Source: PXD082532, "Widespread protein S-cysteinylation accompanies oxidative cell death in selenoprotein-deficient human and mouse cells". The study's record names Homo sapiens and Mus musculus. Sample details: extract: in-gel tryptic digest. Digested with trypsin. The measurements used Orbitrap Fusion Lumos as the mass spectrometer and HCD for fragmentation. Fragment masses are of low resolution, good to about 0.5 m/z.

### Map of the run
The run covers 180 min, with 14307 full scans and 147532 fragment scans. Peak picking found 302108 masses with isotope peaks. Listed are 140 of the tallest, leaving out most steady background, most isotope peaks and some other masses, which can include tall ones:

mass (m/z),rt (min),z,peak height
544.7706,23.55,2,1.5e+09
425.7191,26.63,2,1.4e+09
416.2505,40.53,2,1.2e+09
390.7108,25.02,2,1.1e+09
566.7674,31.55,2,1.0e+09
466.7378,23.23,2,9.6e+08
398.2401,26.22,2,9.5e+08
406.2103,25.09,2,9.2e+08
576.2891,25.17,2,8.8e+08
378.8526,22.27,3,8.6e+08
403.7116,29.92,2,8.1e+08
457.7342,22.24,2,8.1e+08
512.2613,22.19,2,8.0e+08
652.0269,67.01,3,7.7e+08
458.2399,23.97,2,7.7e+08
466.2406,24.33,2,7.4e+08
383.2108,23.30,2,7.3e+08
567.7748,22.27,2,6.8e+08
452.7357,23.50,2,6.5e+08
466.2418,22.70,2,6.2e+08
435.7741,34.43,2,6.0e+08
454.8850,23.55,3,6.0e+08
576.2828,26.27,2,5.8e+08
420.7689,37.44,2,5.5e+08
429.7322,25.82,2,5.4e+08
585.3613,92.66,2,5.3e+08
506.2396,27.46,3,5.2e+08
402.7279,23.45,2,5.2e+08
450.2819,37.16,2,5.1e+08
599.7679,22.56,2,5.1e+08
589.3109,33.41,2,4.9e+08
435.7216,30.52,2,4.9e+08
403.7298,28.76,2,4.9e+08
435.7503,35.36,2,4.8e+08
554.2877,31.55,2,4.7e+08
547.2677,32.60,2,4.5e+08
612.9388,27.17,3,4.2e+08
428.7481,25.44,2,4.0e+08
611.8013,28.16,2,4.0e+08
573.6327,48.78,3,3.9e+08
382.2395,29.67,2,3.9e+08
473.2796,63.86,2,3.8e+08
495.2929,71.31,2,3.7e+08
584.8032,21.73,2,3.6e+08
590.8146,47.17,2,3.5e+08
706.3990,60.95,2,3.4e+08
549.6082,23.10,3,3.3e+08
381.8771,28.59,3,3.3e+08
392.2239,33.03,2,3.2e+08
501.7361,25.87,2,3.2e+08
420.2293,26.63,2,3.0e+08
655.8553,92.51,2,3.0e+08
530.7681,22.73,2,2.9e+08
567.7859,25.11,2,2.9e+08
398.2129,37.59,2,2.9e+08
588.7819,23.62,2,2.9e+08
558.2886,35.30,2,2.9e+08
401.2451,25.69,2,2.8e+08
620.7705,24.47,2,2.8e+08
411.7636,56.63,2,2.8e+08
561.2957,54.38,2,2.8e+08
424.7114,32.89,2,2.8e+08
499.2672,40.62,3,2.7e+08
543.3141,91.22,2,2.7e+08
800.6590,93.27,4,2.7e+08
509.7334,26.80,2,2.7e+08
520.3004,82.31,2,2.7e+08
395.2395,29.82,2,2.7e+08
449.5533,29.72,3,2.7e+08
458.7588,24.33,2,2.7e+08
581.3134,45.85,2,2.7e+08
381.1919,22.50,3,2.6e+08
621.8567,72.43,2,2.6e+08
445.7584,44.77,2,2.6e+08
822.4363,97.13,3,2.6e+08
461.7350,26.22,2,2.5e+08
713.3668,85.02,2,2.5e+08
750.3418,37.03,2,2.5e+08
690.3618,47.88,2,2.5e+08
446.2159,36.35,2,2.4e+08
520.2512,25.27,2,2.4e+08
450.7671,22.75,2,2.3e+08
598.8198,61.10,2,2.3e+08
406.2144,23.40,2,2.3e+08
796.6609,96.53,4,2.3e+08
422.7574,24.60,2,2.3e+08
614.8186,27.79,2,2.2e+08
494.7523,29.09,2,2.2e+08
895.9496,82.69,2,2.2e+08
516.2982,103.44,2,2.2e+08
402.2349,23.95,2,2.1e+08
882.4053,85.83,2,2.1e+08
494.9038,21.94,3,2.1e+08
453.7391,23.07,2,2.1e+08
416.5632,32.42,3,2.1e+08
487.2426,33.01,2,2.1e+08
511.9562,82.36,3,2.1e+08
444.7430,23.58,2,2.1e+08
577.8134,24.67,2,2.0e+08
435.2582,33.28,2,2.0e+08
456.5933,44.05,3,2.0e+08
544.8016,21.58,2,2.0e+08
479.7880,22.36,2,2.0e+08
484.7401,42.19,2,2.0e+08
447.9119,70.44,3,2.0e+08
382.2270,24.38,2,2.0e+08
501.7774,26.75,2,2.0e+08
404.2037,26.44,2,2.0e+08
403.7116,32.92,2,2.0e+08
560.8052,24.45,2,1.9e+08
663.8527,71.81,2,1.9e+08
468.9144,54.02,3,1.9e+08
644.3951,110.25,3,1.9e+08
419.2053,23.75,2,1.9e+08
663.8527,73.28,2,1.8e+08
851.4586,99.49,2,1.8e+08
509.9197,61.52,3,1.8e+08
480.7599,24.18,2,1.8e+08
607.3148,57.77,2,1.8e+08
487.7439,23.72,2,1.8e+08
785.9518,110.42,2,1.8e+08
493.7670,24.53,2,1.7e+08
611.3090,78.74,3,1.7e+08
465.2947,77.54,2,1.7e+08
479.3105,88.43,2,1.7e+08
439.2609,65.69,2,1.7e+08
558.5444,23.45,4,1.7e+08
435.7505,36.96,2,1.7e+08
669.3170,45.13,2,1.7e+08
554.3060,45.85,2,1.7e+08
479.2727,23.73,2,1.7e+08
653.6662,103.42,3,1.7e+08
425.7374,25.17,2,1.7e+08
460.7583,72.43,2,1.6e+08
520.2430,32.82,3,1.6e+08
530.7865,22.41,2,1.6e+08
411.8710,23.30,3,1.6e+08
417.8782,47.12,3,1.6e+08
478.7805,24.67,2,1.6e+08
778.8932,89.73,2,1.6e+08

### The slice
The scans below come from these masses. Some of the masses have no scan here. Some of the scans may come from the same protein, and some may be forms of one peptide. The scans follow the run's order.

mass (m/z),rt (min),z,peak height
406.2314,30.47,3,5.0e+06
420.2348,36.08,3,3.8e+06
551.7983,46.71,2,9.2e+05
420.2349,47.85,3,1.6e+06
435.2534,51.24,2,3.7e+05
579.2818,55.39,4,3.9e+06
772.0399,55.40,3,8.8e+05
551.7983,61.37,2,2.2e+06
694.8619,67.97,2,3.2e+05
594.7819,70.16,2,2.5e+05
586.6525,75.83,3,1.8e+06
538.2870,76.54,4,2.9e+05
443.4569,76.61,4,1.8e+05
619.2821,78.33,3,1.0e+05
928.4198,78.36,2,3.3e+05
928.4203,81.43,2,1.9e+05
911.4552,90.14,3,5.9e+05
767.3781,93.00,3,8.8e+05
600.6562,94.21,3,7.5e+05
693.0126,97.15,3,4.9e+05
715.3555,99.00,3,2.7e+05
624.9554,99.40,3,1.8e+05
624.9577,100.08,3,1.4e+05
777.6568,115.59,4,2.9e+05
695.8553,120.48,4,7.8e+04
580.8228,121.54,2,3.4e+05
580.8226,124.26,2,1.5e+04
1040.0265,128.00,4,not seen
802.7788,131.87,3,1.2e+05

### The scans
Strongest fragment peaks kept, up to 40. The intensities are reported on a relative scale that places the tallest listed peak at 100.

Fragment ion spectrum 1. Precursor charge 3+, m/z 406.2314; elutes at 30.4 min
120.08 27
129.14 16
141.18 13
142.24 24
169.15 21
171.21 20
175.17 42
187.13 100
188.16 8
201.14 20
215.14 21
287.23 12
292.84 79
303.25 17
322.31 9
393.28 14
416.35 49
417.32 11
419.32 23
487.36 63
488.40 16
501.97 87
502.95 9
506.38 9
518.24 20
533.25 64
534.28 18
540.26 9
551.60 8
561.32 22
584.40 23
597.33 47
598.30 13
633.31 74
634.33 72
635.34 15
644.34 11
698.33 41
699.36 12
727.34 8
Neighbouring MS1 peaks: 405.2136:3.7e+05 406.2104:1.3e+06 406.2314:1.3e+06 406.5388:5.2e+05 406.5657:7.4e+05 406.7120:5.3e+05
Peak labels: 175.17 y1 +R, 303.25 y2 +K, 416.35 y3 +L, 487.36 y4 +A, 584.40 y5 +P, 292.84 y5++, 501.97 y8++ +FRD, 551.60 y9++ +V, 215.14 b2 +DV, 518.24 b4 +FR, 633.31 b5 +D, 419.32 y7-H2O++, 187.13 a2, 120.08 F immonium, 417.32 y3 M+1, 488.40 y4 M+1
Proposed peptide: DVFRDPALKR [near certain, 99%]
Protein: Large ribosomal subunit protein eL27 (RPL27, P61353, Homo sapiens)

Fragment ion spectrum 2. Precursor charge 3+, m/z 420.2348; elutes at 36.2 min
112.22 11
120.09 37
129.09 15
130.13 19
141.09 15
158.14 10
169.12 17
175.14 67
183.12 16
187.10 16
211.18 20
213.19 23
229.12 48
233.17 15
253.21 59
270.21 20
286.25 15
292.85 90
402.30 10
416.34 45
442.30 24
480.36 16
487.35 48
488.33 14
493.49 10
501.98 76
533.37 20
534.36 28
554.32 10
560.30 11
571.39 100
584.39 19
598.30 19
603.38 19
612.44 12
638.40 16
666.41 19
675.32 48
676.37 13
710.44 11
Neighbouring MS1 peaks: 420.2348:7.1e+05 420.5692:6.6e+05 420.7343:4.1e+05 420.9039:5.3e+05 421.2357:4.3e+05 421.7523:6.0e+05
Relative to scan 1, the neutral mass is about 42.01 Da heavier. Shared peaks include scan 1's y1, y3, y4, y5, y5++ and y8++. Shifted by that mass: scan 1's b4 to 560.30, b5 to 675.32.
Peak labels: 175.14 y1 +R, 416.34 y3 +LK, 487.35 y4 +A, 584.39 y5 +P, 292.85 y5++, 501.98 y8++ +FRD, 560.30 b4, 675.32 b5 +D, 130.13 a1, 229.12 a2, 158.14 b1 or y1-NH3, 286.25 y2-NH3 or y7+++, 120.09 F immonium, 488.33 y4 M+1, 676.37 b5 M+1
Proposed peptide: [Acetyl]-DVFRDPALKR [very likely, 85%]
Protein: Large ribosomal subunit protein eL27 (RPL27, P61353, Homo sapiens)

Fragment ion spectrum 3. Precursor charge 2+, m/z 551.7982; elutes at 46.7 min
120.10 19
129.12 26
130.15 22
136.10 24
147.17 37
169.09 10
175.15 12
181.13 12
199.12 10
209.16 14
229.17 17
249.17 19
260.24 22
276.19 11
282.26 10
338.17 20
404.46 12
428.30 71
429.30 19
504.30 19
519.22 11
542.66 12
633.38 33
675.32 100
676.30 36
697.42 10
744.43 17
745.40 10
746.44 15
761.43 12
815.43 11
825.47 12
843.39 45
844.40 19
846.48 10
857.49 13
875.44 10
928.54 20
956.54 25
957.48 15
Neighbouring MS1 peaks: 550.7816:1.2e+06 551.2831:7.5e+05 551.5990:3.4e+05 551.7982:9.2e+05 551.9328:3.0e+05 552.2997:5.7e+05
Relative to scan 2, the neutral mass is about 156.10 Da lighter. Shared peaks include scan 2's b5. Shifted by that mass: that scan's y3 to 260.24 (y2 here), y5 to 428.30 (y4 here).
Peak labels: 147.17 y1 +K, 260.24 y2 +L, 428.30 y4 +PA, 846.48 y7 +FRD, 675.32 b5, 338.17 b5++, 843.39 b7 +PA, 956.54 b8 +L, 129.12 y1-H2O, 825.47 b7-H2O, 229.17 a2, 744.43 a6, 815.43 a7, 928.54 y8-NH3 or a8, 120.10 F immonium, 429.30 y4 M+1, 676.30 b5 M+1, 844.40 b7 M+1, 957.48 b8 M+1
Proposed peptide: [Acetyl]-DVFRDPALK [toss-up, 55%]
Protein: Large ribosomal subunit protein eL27 (RPL27, P61353, Homo sapiens), if the peptide is right

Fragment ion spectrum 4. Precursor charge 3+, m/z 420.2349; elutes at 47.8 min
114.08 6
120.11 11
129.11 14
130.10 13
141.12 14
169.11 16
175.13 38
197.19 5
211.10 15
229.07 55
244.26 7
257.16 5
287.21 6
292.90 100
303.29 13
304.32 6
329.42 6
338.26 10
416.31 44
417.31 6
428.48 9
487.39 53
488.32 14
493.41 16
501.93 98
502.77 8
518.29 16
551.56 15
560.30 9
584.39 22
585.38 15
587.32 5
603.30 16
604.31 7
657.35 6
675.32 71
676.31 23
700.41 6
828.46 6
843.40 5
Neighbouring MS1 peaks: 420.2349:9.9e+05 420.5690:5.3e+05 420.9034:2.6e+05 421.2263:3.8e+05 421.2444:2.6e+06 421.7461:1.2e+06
Same precursor as scan 2, but 12 min later. Recurring here: that scan's b4, b5, y1, y3, y4, y5, y5++ and y8++.
Peak labels: 175.13 y1 +R, 303.29 y2 +K, 416.31 y3 +L, 487.39 y4 +A, 244.26 y4++, 584.39 y5 +P, 292.90 y5++, 428.48 y7++ +RD, 501.93 y8++ +F, 551.56 y9++ +V, 257.16 b2 +[Acetyl]-DV, 129.11 b2++, 560.30 b4 +FR, 675.32 b5 +D, 338.26 b5++, 843.40 b7 +PA, 657.35 b5-H2O, 229.07 a2, 120.11 F immonium, 417.31 y3 M+1, 488.32 y4 M+1, 676.31 b5 M+1
Proposed peptide: [Acetyl]-DVFRDPALKR [very likely, 85%]
Protein: Large ribosomal subunit protein eL27 (RPL27, P61353, Homo sapiens)

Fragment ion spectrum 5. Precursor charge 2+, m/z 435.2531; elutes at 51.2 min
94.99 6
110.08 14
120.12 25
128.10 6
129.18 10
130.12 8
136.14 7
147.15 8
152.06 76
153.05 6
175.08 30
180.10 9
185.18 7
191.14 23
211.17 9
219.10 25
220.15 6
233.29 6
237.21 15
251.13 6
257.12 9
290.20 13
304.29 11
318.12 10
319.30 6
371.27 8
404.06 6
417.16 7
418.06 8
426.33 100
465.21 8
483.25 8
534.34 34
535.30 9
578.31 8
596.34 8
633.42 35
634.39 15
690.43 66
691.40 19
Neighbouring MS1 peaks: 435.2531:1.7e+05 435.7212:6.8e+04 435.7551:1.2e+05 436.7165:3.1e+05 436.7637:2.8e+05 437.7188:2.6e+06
Peak labels: 175.08 y1 +R, 534.34 y4 +FLV, 633.42 y5 +V, 690.43 y6 +G, 180.10 b1 +[Acetyl]-H, 237.21 b2 +G, 483.25 b4 +VF, 596.34 b5 +L, 257.12 y2-NH3, 219.10 b2-H2O, 318.12 b3-H2O, 465.21 b4-H2O, 578.31 b5-H2O, 152.06 a1, 426.33 precursor-H2O++, 110.08 H immonium, 120.12 F immonium, 535.30 y4 M+1, 634.39 y5 M+1, 691.40 y6 M+1
Proposed peptide: [Acetyl]-HGVFLVR [very likely, 85%]
Protein: Adapter molecule crk (CRK, P46108, Homo sapiens) (or a close relative)

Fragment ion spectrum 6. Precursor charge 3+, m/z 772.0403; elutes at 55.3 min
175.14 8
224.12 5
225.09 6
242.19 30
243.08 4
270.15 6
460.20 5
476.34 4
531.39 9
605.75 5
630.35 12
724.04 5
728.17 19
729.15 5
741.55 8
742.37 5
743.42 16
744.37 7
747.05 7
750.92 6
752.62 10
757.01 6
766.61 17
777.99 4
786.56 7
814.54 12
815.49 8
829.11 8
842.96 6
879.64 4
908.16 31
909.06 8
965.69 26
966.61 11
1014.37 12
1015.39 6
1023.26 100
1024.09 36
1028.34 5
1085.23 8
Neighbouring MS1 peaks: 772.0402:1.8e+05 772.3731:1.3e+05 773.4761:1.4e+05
Peak labels: 175.14 y1 +R, 460.20 y4 +GID, 531.39 y5 +A, 630.35 y6 +V, 743.42 y7 +L, 814.54 y8 +A, 476.34 y9++ +H, 728.17 y13++, 829.11 y15++ +SD, 879.64 y16++ +T, 908.16 y17++ +G, 605.75 y17+++, 965.69 y18++ +D, 1023.26 y19++ +D, 270.15 b2 +[Acetyl]-NI, 750.92 b13++, 786.56 b14++ +A, 842.96 b15++ +L, 242.19 a2, 744.37 y7 M+1
Proposed peptide: [Acetyl]-NIDDGTSDRPYSHALVAGIDR [likely, 80%]
Protein: Large ribosomal subunit protein eL27 (RPL27, P61353, Homo sapiens), if the peptide is right

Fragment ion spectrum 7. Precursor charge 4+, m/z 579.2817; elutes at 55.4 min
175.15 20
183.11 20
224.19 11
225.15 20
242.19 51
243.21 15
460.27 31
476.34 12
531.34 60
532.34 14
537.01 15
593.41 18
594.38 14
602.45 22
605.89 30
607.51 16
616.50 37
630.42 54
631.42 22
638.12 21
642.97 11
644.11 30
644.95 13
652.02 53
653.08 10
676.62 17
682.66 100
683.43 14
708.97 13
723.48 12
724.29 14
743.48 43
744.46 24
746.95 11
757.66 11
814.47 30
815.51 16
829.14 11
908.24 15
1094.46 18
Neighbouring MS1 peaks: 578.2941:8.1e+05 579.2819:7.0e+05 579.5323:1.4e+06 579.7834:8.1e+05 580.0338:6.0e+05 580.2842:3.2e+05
Peak labels: 175.15 y1 +R, 460.27 y4 +GID, 531.34 y5 +A, 630.42 y6 +V, 743.48 y7 +L, 814.47 y8 +A, 476.34 y9++ +H, 829.14 y15++, 908.24 y17++ +GT, 605.89 y17+++, 644.11 y18+++ +D, 242.19 a2, 682.66 b12++ or y19+++, 532.34 y5 M+1, 631.42 y6 M+1, 744.46 y7 M+1, 815.51 y8 M+1
Proposed peptide: [Acetyl]-NIDDGTSDRPYSHALVAGIDR [likely, 70%]
Protein: Large ribosomal subunit protein eL27 (RPL27, P61353, Homo sapiens), if the peptide is right

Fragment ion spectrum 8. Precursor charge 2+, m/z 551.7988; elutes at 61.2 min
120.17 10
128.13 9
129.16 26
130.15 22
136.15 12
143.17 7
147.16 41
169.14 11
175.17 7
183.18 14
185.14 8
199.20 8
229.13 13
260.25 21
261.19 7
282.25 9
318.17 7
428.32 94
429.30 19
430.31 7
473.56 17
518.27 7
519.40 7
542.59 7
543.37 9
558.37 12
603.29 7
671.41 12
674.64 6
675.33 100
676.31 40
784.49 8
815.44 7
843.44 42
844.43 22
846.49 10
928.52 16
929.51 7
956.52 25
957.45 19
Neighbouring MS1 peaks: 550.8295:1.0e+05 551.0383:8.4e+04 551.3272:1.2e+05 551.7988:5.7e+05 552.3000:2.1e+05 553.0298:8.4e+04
Relative to scan 2, the neutral mass is about 156.10 Da lighter. Recurring here: that scan's b5. Shifted by that mass: that scan's y3 to 260.25 (y2 here), y5 to 428.32 (y4 here).
Peak labels: 147.16 y1 +K, 260.25 y2 +L, 428.32 y4 +PA, 543.37 y5 +D, 846.49 y7 +FR, 473.56 y8++ +V, 675.33 b5, 843.44 b7 +PA, 956.52 b8 +L, 129.16 y1-H2O, 229.13 a2, 815.44 a7, 928.52 y8-NH3 or a8, 120.17 F immonium, 429.30 y4 M+1, 676.31 b5 M+1, 844.43 b7 M+1, 957.45 b8 M+1
Proposed peptide: [Acetyl]-DVFRDPALK [likely, 75%]
Protein: Large ribosomal subunit protein eL27 (RPL27, P61353, Homo sapiens), if the peptide is right

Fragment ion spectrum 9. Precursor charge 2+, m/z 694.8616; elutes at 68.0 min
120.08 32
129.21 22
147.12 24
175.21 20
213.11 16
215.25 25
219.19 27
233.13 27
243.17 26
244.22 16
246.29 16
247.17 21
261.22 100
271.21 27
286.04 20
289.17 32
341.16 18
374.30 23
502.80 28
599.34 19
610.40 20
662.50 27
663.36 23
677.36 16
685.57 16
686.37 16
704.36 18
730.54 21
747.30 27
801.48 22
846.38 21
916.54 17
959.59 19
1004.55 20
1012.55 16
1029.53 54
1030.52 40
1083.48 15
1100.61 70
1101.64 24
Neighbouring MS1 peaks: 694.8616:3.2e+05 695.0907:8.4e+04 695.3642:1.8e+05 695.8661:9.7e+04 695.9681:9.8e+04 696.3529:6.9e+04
Peak labels: 147.12 y1 +K, 246.29 y2 +V, 730.54 y6, 801.48 y7 +A, 1029.53 y9 +NN, 1100.61 y10 +A, 289.17 b2 +[Acetyl]-VF, 129.21 y1-H2O, 271.21 b2-H2O, 261.22 a2, 1012.55 y9-NH3 or b9-H2O, 120.08 F immonium, 1101.64 y10 M+1
Proposed peptide: [Acetyl]-VFANNADQQLVK [toss-up, 60%]
Protein: PCI domain-containing protein 2 (PCID2, Q5JVF3, Homo sapiens), if the peptide is right

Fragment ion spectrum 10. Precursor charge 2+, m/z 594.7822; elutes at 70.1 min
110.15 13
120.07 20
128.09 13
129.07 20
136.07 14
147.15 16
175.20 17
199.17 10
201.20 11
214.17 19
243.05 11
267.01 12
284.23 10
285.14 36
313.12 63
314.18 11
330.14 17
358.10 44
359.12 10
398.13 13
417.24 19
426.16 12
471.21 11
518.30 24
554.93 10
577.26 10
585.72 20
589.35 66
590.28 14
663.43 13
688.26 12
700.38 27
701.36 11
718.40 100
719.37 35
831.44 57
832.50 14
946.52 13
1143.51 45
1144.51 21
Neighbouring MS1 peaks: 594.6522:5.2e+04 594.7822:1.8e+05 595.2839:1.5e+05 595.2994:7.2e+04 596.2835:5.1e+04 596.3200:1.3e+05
Peak labels: 175.20 y1 +R, 417.24 y3 +LE, 518.30 y4 +T, 589.35 y5 +A, 718.40 y6 +E, 831.44 y7 +I, 358.10 b2 +C[Nethylmaleimide]E, 471.21 b3 +I, 700.38 y6-H2O, 201.20 a1, 330.14 a2, 585.72 precursor-H2O++, 359.12 b2 M+1, 590.28 y5 M+1, 719.37 y6 M+1, 832.50 y7 M+1
Proposed peptide: C[Nethylmaleimide]EIEATLER [near certain, 99%]
Protein: Mitogen-activated protein kinase kinase kinase 20 (MAP3K20, Q9NYL2, Homo sapiens)

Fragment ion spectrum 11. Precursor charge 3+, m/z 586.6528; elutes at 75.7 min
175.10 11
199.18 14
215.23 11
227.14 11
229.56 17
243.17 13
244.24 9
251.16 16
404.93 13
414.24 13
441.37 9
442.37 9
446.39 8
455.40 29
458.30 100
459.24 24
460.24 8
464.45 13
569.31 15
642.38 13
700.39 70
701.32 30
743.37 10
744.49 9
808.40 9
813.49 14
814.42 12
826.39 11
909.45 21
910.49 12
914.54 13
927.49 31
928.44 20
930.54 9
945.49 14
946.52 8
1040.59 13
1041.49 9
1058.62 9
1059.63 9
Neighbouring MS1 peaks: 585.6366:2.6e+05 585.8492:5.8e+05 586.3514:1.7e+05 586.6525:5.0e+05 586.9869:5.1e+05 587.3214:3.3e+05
Peak labels: 175.10 y1 +R, 458.30 y4 +PVS, 700.39 y6 +IE, 813.49 y7 +L, 914.54 y8 +T, 251.16 b2 +IH, 414.24 b3 +Y, 642.38 b5 +LD, 743.37 b6 +T, 945.49 b8 +TT, 1058.62 b9 +L, 569.31 y5-H2O, 826.39 b7-H2O, 927.49 b8-H2O, 464.45 b8-H2O++, 1040.59 b9-H2O, 459.24 y4 M+1, 701.32 y6 M+1, 928.44 b8-H2O M+1, 946.52 b8 M+1, 1041.49 b9-H2O M+1
Proposed peptide: IHYLDTTTLIEPVSR [near certain, 99%]
Protein: Adapter molecule crk (CRK, P46108, Homo sapiens)

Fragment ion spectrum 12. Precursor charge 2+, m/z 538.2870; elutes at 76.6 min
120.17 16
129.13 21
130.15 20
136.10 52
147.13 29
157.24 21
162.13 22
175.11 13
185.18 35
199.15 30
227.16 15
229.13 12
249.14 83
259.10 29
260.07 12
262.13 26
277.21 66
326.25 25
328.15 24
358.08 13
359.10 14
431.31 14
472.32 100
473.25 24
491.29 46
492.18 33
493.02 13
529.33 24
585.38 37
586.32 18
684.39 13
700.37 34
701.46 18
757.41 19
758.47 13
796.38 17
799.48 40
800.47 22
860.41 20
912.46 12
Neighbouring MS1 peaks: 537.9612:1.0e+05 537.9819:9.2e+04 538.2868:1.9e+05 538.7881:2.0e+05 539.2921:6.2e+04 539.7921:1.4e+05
Peak labels: 147.13 y1 +K, 262.13 y2 +D, 472.32 y4 +PL, 585.38 y5 +I, 700.37 y6 +D, 799.48 y7 +V, 277.21 b2 +[Delta:H(2)C(2)]-YS, 491.29 b4 +VD, 129.13 y1-H2O, 259.10 b2-H2O, 796.38 b7-H2O, 162.13 a1, 249.14 a2, 529.33 precursor-H2O++, 136.10 Y immonium, 800.47 y7 M+1
Proposed peptide: [Delta:H(2)C(2)]-YSVDIPLDK [toss-up, 40%]
Protein: Large ribosomal subunit protein eL27 (RPL27, P61353, Homo sapiens), if the peptide is right

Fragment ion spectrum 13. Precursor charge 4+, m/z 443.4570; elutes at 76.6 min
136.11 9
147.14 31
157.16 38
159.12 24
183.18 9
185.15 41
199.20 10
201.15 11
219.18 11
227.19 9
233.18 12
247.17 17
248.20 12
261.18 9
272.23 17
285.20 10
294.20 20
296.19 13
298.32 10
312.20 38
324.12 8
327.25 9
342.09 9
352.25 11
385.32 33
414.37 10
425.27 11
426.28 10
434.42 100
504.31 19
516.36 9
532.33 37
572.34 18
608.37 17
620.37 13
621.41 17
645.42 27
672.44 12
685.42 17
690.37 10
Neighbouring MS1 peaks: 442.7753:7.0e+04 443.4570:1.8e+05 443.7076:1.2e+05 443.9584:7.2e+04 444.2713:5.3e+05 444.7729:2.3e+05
Peak labels: 147.14 y1 +K, 294.20 y2 +F, 504.31 y4 +PI, 690.37 y5 +W, 414.37 y6++ +H, 342.09 b3 +GFH, 672.44 y5-H2O, 324.12 b3-H2O, 532.33 b9-H2O++, 159.12 W immonium
Proposed peptide: GFHC[Nethylmaleimide]ESSAHWPIFK [near certain, 99%]
Protein: Eukaryotic translation initiation factor 3 subunit B (EIF3B, P55884, Homo sapiens)

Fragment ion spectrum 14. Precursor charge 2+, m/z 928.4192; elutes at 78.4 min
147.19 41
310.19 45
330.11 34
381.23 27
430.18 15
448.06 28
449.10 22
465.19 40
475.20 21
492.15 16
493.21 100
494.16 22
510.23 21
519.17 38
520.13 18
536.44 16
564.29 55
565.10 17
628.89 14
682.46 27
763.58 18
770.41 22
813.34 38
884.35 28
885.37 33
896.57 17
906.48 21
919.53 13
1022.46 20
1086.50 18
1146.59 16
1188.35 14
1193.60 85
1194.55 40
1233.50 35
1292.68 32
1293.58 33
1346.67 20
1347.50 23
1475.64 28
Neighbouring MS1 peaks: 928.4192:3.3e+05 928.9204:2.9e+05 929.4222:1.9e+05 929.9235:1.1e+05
Peak labels: 147.19 y1 +K, 310.19 y2 +Y, 381.23 y3 +A, 510.23 y4 +E, 770.41 y6 +FI, 885.37 y7 +D, 1022.46 y8 +H, 1193.60 y10 +GN, 1292.68 y11 +V, 682.46 y12++ +A, 330.11 b2 +C[Nethylmaleimide]T, 493.21 b3 +Y, 564.29 b4 +A, 1086.50 b9, 1233.50 b10 +F, 1475.64 b12 +IE, 475.20 b3-H2O, 465.19 a3, 1346.67 b11 or y12-NH3, 919.53 precursor-H2O++, 494.16 b3 M+1, 565.10 b4 M+1, 1194.55 y10 M+1
Proposed peptide: C[Nethylmaleimide]TYAVGNHDFIEAYK [near certain, 99%]
Protein: PCI domain-containing protein 2 (PCID2, Q5JVF3, Homo sapiens)

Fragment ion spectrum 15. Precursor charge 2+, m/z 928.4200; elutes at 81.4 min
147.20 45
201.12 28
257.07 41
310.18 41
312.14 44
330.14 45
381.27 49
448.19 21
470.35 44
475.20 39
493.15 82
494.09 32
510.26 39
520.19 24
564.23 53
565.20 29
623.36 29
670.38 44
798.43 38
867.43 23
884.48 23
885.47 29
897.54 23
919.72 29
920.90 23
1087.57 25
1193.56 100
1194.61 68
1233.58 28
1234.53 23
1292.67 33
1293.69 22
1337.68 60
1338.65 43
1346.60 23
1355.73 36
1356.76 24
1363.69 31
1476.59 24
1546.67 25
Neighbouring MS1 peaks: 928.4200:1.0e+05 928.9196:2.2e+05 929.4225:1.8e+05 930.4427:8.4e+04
The same precursor as scan 14, but 3 min later. Shared peaks include that scan's b10, y1, y2, y3, y4, y7, y10 and y11.
Peak labels: 147.20 y1 +K, 310.18 y2 +Y, 381.27 y3 +A, 510.26 y4 +E, 623.36 y5 +I, 885.47 y7 +DF, 1193.56 y10 +GNH, 1292.67 y11 +V, 1363.69 y12 +A, 330.14 b2 +C[Nethylmaleimide]T, 493.15 b3 +Y, 564.23 b4 +A, 1233.58 b10, 1346.60 b11 +I, 1546.67 b13 +EA, 867.43 y7-H2O, 312.14 b2-H2O, 475.20 b3-H2O, 201.12 a1, 919.72 precursor-H2O++, 494.09 b3 M+1, 1194.61 y10 M+1, 1234.53 b10 M+1, 1293.69 y11 M+1
Proposed peptide: C[Nethylmaleimide]TYAVGNHDFIEAYK [near certain, 99%]
Protein: PCI domain-containing protein 2 (PCID2, Q5JVF3, Homo sapiens)

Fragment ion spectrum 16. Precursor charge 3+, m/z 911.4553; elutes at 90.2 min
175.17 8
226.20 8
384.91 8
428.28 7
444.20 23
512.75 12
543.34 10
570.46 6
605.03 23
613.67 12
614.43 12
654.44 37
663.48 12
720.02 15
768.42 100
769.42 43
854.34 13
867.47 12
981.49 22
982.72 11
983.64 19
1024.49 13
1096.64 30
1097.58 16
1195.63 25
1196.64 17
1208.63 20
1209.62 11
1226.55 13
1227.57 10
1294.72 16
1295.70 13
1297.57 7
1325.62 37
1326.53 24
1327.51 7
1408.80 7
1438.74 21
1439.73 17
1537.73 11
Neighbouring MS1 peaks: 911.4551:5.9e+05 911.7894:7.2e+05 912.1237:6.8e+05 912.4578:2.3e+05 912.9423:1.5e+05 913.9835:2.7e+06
Peak labels: no assignments
Proposed peptide: no peptide assigned

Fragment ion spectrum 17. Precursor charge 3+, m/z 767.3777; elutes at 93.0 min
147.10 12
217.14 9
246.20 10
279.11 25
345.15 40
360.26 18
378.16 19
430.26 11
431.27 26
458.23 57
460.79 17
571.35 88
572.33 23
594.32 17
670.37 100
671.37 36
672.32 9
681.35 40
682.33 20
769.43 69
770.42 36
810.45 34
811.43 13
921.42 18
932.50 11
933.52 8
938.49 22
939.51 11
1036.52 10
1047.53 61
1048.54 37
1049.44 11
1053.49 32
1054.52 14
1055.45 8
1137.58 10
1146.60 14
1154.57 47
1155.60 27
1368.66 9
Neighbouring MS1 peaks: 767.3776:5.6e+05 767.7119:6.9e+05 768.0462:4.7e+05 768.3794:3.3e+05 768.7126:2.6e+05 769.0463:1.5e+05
Peak labels: no assignments
Proposed peptide: unidentified

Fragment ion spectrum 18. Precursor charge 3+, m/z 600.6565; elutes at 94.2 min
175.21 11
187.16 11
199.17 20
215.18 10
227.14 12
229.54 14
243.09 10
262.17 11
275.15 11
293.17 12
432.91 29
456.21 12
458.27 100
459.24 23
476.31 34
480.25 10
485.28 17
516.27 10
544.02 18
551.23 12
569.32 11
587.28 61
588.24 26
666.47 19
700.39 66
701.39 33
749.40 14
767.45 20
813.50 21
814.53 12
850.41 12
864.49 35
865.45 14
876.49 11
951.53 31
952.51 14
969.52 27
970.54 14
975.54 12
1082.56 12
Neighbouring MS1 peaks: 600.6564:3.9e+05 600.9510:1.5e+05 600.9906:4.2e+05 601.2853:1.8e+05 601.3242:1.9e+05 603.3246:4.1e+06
Relative to scan 11, the neutral mass is about 42.01 Da heavier. Shared peaks include scan 11's y1, y4 and y6. Shifted by that mass: that scan's b2 to 293.17, b3 to 456.21.
Peak labels: 175.21 y1 +R, 262.17 y2 +S, 458.27 y4 +PV, 229.54 y4++, 587.28 y5 +E, 700.39 y6 +I, 293.17 b2 +[Acetyl]-IH, 456.21 b3 +Y, 569.32 b4 +L, 275.15 b2-H2O, 767.45 b6-H2O, 969.52 b8-H2O, 485.28 b8-H2O++, 1082.56 b9-H2O, 551.23 b4-H2O or b9++, 813.50 y7 or b14++, 459.24 y4 M+1, 588.24 y5 M+1, 701.39 y6 M+1, 970.54 b8-H2O M+1
Proposed peptide: [Acetyl]-IHYLDTTTLIEPVSR [very likely, 85%]
Protein: Adapter molecule crk (CRK, P46108, Homo sapiens)

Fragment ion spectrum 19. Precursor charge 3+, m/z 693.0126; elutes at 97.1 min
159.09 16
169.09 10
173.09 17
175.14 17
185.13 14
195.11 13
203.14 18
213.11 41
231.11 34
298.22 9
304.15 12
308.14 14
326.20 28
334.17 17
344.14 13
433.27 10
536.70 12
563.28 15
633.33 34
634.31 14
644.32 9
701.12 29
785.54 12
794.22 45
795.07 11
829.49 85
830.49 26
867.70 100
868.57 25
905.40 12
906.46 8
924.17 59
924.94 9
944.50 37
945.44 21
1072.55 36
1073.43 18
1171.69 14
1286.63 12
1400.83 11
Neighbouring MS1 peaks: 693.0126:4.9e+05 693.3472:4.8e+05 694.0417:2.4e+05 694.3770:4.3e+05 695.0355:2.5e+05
Peak labels: 175.14 y1 +R, 304.15 y2 +E, 433.27 y3 +E, 633.33 y5 +SI, 829.49 y7 +PV, 944.50 y8 +D, 1072.55 y9 +K, 536.70 y9++, 1171.69 y10 +V, 1286.63 y11 +D, 644.32 y11++, 1400.83 y12 +N, 701.12 y12++, 794.22 y13++ +W, 867.70 y14++ +F, 924.17 y15++ +I, 231.11 b2 +[Acetyl]-TS, 344.14 b3 +I, 213.11 b2-H2O, 326.20 b3-H2O, 203.14 a2, 159.09 W immonium, 634.31 y5 M+1, 830.49 y7 M+1, 945.44 y8 M+1, 1073.43 y9 M+1
Proposed peptide: [Acetyl]-TSIFWNDVKDPVSIEER [very likely, 85%]
Protein: Eukaryotic translation initiation factor 3 subunit B (EIF3B, P55884, Homo sapiens)

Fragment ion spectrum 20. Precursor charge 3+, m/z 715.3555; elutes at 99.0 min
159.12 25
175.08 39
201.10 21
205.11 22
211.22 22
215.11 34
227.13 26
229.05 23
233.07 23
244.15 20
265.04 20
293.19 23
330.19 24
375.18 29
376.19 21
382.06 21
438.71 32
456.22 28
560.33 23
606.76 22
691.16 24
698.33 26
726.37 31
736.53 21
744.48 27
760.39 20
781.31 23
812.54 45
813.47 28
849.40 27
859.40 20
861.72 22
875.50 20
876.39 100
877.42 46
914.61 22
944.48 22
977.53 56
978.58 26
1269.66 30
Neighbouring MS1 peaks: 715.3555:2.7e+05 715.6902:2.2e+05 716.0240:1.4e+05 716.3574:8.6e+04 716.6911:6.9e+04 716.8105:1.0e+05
Peak labels: 375.18 y3 +LDK, 876.39 y8, 438.71 y8++, 977.53 y9 +T, 1269.66 y11 +YE, 233.07 b2 +MT, 875.50 b8, 244.15 y2-H2O, 859.40 y8-NH3, 215.11 b2-H2O, 205.11 a2, 726.37 y13-H2O++ or b13++, 877.42 y8 M+1, 978.58 y9 M+1
Proposed peptide: MTLDTLSIYETPSM[Oxidation]GLLDK [very likely, 90%]
Protein: Eukaryotic translation initiation factor 3 subunit B (EIF3B, P55884, Homo sapiens)

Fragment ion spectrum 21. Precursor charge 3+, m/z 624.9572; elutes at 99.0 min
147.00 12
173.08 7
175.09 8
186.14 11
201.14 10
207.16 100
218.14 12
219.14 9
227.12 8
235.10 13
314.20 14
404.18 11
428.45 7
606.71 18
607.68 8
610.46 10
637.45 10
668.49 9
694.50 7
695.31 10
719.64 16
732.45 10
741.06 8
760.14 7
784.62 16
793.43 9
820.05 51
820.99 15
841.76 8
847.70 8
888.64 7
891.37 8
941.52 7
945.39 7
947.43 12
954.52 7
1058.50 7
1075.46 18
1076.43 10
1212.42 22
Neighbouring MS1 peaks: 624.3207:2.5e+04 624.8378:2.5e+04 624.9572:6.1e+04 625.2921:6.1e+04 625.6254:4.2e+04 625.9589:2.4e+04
Peak labels: 147.00 y1 +K, 218.14 y2 +A, 404.18 y4 +AD, 947.43 y7 +C[Nethylmaleimide]WE, 1075.46 y8 +Q, 1212.42 y9 +H, 606.71 y9++, 719.64 y11++ +LL, 784.62 y12++ +E, 820.05 y13++ +A, 235.10 b2 +SF, 201.14 y2-NH3, 1058.50 y8-NH3, 207.16 a2, 1076.43 y8 M+1
Proposed peptide: SFAELLHQC[Nethylmaleimide]WEADAK [near certain, 99%]
Protein: Mitogen-activated protein kinase kinase kinase 20 (MAP3K20, Q9NYL2, Homo sapiens)

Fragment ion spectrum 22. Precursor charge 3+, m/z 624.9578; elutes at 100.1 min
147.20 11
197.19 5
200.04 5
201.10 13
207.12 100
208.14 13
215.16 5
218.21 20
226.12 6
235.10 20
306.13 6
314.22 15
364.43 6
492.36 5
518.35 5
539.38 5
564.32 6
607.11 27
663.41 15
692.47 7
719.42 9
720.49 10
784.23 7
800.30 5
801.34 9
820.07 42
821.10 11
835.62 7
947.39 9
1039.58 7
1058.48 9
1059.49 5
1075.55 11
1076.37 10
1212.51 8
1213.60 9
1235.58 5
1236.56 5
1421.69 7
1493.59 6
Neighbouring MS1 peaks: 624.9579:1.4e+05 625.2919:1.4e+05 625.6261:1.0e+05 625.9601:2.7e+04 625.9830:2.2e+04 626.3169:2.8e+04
The same precursor as scan 21. Recurring here: scan 21's y1, y2, y7, y8, y9, y9++, y12++ and y13++.
Peak labels: 147.20 y1 +K, 218.21 y2 +A, 719.42 y6, 947.39 y7 +C[Nethylmaleimide], 1075.55 y8 +Q, 1212.51 y9 +H, 607.11 y9++, 663.41 y10++ +L, 784.23 y12++ +EL, 820.07 y13++ +A, 235.10 b2 +SF, 306.13 b3 +A, 201.10 y2-NH3, 1058.48 y8-NH3, 1421.69 y11-NH3, 207.12 a2, 1059.49 y8-NH3 M+1, 1076.37 y8 M+1
Proposed peptide: SFAELLHQC[Nethylmaleimide]WEADAK [near certain, 99%]
Protein: Mitogen-activated protein kinase kinase kinase 20 (MAP3K20, Q9NYL2, Homo sapiens)

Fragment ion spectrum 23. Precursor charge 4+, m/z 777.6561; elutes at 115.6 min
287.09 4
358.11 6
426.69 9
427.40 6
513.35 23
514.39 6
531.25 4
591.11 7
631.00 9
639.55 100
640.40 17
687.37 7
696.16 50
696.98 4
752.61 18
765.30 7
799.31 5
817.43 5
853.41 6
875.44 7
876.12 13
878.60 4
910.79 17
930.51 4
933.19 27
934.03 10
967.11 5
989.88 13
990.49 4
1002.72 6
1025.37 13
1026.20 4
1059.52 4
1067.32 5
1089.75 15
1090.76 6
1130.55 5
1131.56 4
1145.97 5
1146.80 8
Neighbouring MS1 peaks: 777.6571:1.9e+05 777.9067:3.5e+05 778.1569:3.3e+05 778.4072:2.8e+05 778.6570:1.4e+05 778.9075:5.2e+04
Peak labels: 817.43 y7, 930.51 y8 +L, 631.00 y11++ +DKS, 1089.75 b19++
Proposed peptide: LQALQSQVEFLEQSM[Oxidation]VDKSLVSRQEAK [toss-up, 60%]
Protein: Unconventional myosin-XVIIIa (MYO18A, Q92614, Homo sapiens), if the peptide is right

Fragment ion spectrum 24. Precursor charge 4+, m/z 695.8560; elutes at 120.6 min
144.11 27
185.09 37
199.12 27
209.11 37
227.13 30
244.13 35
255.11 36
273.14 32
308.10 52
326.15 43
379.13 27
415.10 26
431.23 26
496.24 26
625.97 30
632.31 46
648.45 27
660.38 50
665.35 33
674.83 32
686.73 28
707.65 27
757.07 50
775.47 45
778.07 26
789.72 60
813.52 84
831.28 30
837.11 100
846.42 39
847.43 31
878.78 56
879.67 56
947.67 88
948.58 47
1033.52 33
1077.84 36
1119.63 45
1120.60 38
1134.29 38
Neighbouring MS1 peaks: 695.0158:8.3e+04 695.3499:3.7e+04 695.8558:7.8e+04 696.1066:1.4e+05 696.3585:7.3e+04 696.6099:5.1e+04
Peak labels: 660.38 y6, 775.47 y7 +D, 846.42 y8 +A, 1119.63 y10 +SW, 878.78 y17++, 947.67 y18++ +H, 632.31 y18+++, 1077.84 y20++ +FL, 1134.29 y21++ +I, 789.72 y22+++ +V, 837.11 y24+++ +AA, 273.14 b2 +[Acetyl]-ET, 415.10 b4 +AA, 255.11 b2-H2O, 326.15 b3-H2O, 496.24 b5-H2O, 144.11 a1, 707.65 y13++ or b20+++, 1120.60 y10 M+1
Proposed peptide: [Acetyl]-ETAAVIFLHGLGDTGHSWADALSTIR [likely, 75%]
Protein: Acyl-protein thioesterase 2 (LYPLA2, O95372, Homo sapiens), if the peptide is right

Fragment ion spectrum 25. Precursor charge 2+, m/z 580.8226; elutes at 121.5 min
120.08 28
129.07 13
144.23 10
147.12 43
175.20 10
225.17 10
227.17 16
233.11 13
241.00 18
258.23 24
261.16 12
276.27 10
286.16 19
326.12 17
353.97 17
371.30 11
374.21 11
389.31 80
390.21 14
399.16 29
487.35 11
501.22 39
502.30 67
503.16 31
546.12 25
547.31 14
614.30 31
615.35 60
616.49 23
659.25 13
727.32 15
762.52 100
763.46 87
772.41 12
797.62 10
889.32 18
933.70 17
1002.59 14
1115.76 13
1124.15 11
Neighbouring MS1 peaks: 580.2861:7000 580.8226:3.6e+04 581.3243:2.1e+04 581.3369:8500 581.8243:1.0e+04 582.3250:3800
Peak labels: 147.12 y1 +K, 276.27 y2 +E, 389.31 y3 +L, 502.30 y4 +I, 615.35 y5 +L, 762.52 y6 +F, 286.16 b2 +C[Nethylmaleimide]G, 399.16 b3 +I, 546.12 b4 +F, 659.25 b5 +L, 772.41 b6 +I, 129.07 y1-H2O, 258.23 a2 or y2-H2O, 371.30 a3 or y3-H2O, 120.08 F immonium, 390.21 y3 M+1, 616.49 y5 M+1
Proposed peptide: C[Nethylmaleimide]GIFLILEK [near certain, 99%]
Protein: PCI domain-containing protein 2 (PCID2, Q5JVF3, Homo sapiens)

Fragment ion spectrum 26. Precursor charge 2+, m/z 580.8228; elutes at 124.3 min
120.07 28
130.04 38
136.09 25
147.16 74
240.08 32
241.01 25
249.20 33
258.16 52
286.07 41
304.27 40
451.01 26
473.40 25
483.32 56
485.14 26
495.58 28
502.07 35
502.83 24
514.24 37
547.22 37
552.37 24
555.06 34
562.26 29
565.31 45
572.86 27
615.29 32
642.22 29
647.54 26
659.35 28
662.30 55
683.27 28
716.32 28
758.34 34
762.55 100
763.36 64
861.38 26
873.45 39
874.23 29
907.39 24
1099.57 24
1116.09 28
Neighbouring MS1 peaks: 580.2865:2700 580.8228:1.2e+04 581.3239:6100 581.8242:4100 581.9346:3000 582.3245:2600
The same precursor as scan 25, but 3 min later. Shared peaks include that scan's b2, b5, y1, y4, y5 and y6.
Peak labels: 147.16 y1 +K, 502.07 y4 +ILE, 615.29 y5 +L, 762.55 y6 +F, 286.07 b2 +C[Nethylmaleimide]G, 659.35 b5 +IFL, 258.16 a2, 120.07 F immonium, 763.36 y6 M+1
Proposed peptide: C[Nethylmaleimide]GIFLILEK [near certain, 99%]
Protein: PCI domain-containing protein 2 (PCID2, Q5JVF3, Homo sapiens)

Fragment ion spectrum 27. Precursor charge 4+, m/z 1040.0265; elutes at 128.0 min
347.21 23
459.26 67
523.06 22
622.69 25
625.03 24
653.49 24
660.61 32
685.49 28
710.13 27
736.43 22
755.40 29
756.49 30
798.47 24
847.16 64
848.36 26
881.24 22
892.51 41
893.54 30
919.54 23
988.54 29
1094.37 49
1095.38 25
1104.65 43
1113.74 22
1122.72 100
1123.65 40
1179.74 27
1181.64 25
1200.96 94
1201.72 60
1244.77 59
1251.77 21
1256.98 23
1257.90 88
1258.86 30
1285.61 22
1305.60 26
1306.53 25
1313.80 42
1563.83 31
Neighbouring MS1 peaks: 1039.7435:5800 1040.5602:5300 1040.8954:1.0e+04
Peak labels: 755.40 y6, 892.51 y7 +H, 1104.65 y9 +PD, 1251.77 y10 +F, 1094.37 y18++, 1122.72 y19++ +G, 1200.96 y21++ +GV, 1256.98 y22++ +L, 1313.80 y23++ +I, 347.21 b3 +QAF, 1305.60 b12, 653.49 b12++, 710.13 b13++ +L, 1285.61 b35+++, 1113.74 y19-H2O++, 893.54 y7 M+1, 1306.53 b12 M+1
Proposed peptide: QAFQGDSIPVFDLLILGVGPDGHTC[Nethylmaleimide]SLFPDHPLLQER [very likely, 90%]
Protein: 6-phosphogluconolactonase (PGLS, O95336, Homo sapiens)

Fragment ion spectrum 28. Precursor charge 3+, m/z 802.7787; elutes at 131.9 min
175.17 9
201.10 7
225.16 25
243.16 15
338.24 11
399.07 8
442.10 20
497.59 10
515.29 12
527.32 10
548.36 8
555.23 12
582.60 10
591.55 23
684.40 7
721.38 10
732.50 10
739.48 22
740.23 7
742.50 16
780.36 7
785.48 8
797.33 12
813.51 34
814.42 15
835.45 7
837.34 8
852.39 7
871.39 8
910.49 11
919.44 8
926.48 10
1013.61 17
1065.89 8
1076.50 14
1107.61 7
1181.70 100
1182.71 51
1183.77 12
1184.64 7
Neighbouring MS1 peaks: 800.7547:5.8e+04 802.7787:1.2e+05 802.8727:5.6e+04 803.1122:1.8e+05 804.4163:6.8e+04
Peak labels: no assignments
Proposed peptide: none found

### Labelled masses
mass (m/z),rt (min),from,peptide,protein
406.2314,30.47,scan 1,DVFRDPALKR,RPL27
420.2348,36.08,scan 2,[Acetyl]-DVFRDPALKR,RPL27
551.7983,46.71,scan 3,[Acetyl]-DVFRDPALK (uncertain),"RPL27, if the peptide is right"
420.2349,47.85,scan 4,[Acetyl]-DVFRDPALKR,RPL27
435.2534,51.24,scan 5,[Acetyl]-HGVFLVR,CRK (or a close relative)
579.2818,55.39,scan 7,[Acetyl]-NIDDGTSDRPYSHALVAGIDR (uncertain),"RPL27, if the peptide is right"
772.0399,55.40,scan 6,[Acetyl]-NIDDGTSDRPYSHALVAGIDR (uncertain),"RPL27, if the peptide is right"
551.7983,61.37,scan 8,[Acetyl]-DVFRDPALK (uncertain),"RPL27, if the peptide is right"
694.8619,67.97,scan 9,[Acetyl]-VFANNADQQLVK (uncertain),"PCID2, if the peptide is right"
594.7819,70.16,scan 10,C[Nethylmaleimide]EIEATLER,MAP3K20
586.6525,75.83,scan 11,IHYLDTTTLIEPVSR,CRK
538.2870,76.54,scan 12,[Delta:H(2)C(2)]-YSVDIPLDK (only a guess),"RPL27, if the peptide is right"
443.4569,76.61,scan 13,GFHC[Nethylmaleimide]ESSAHWPIFK,EIF3B
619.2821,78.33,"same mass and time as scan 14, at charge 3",C[Nethylmaleimide]TYAVGNHDFIEAYK,PCID2
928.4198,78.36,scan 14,C[Nethylmaleimide]TYAVGNHDFIEAYK,PCID2
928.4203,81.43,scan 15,C[Nethylmaleimide]TYAVGNHDFIEAYK,PCID2
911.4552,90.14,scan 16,unassigned,-
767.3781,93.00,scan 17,unassigned,-
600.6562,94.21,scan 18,[Acetyl]-IHYLDTTTLIEPVSR,CRK
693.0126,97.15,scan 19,[Acetyl]-TSIFWNDVKDPVSIEER,EIF3B
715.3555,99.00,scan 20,MTLDTLSIYETPSM[Oxidation]GLLDK,EIF3B
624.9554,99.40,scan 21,SFAELLHQC[Nethylmaleimide]WEADAK,MAP3K20
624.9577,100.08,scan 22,SFAELLHQC[Nethylmaleimide]WEADAK,MAP3K20
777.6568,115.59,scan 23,LQALQSQVEFLEQSM[Oxidation]VDKSLVSRQEAK (uncertain),"MYO18A, if the peptide is right"
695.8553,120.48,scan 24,[Acetyl]-ETAAVIFLHGLGDTGHSWADALSTIR (uncertain),"LYPLA2, if the peptide is right"
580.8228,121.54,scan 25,C[Nethylmaleimide]GIFLILEK,PCID2
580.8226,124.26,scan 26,C[Nethylmaleimide]GIFLILEK,PCID2
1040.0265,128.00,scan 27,QAFQGDSIPVFDLLILGVGPDGHTC[Nethylmaleimide]SLFPDHPLLQER,PGLS
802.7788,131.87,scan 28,unassigned,-

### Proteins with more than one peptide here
- Scans 5, 11 and 18: 2 peptides of Adapter molecule crk (CRK, P46108, Homo sapiens). These scans cover residues 32-38 and 106-120 of its 304 residues. 1 of the peptides could also come from a close relative.
- Scans 10, 21 and 22: 2 peptides of Mitogen-activated protein kinase kinase kinase 20 (MAP3K20, Q9NYL2, Homo sapiens). These scans cover residues 234-248 and 285-293 of its 800 residues.
- Scans 13, 19 and 20: 3 peptides of Eukaryotic translation initiation factor 3 subunit B (EIF3B, P55884, Homo sapiens). These scans cover residues 316-332, 417-430 and 441-459 of its 814 residues.
- Scans 14, 15, 25 and 26: 2 peptides of PCI domain-containing protein 2 (PCID2, Q5JVF3, Homo sapiens). These scans cover residues 68-82 and 308-316 of its 399 residues. Scan 9 may belong here too.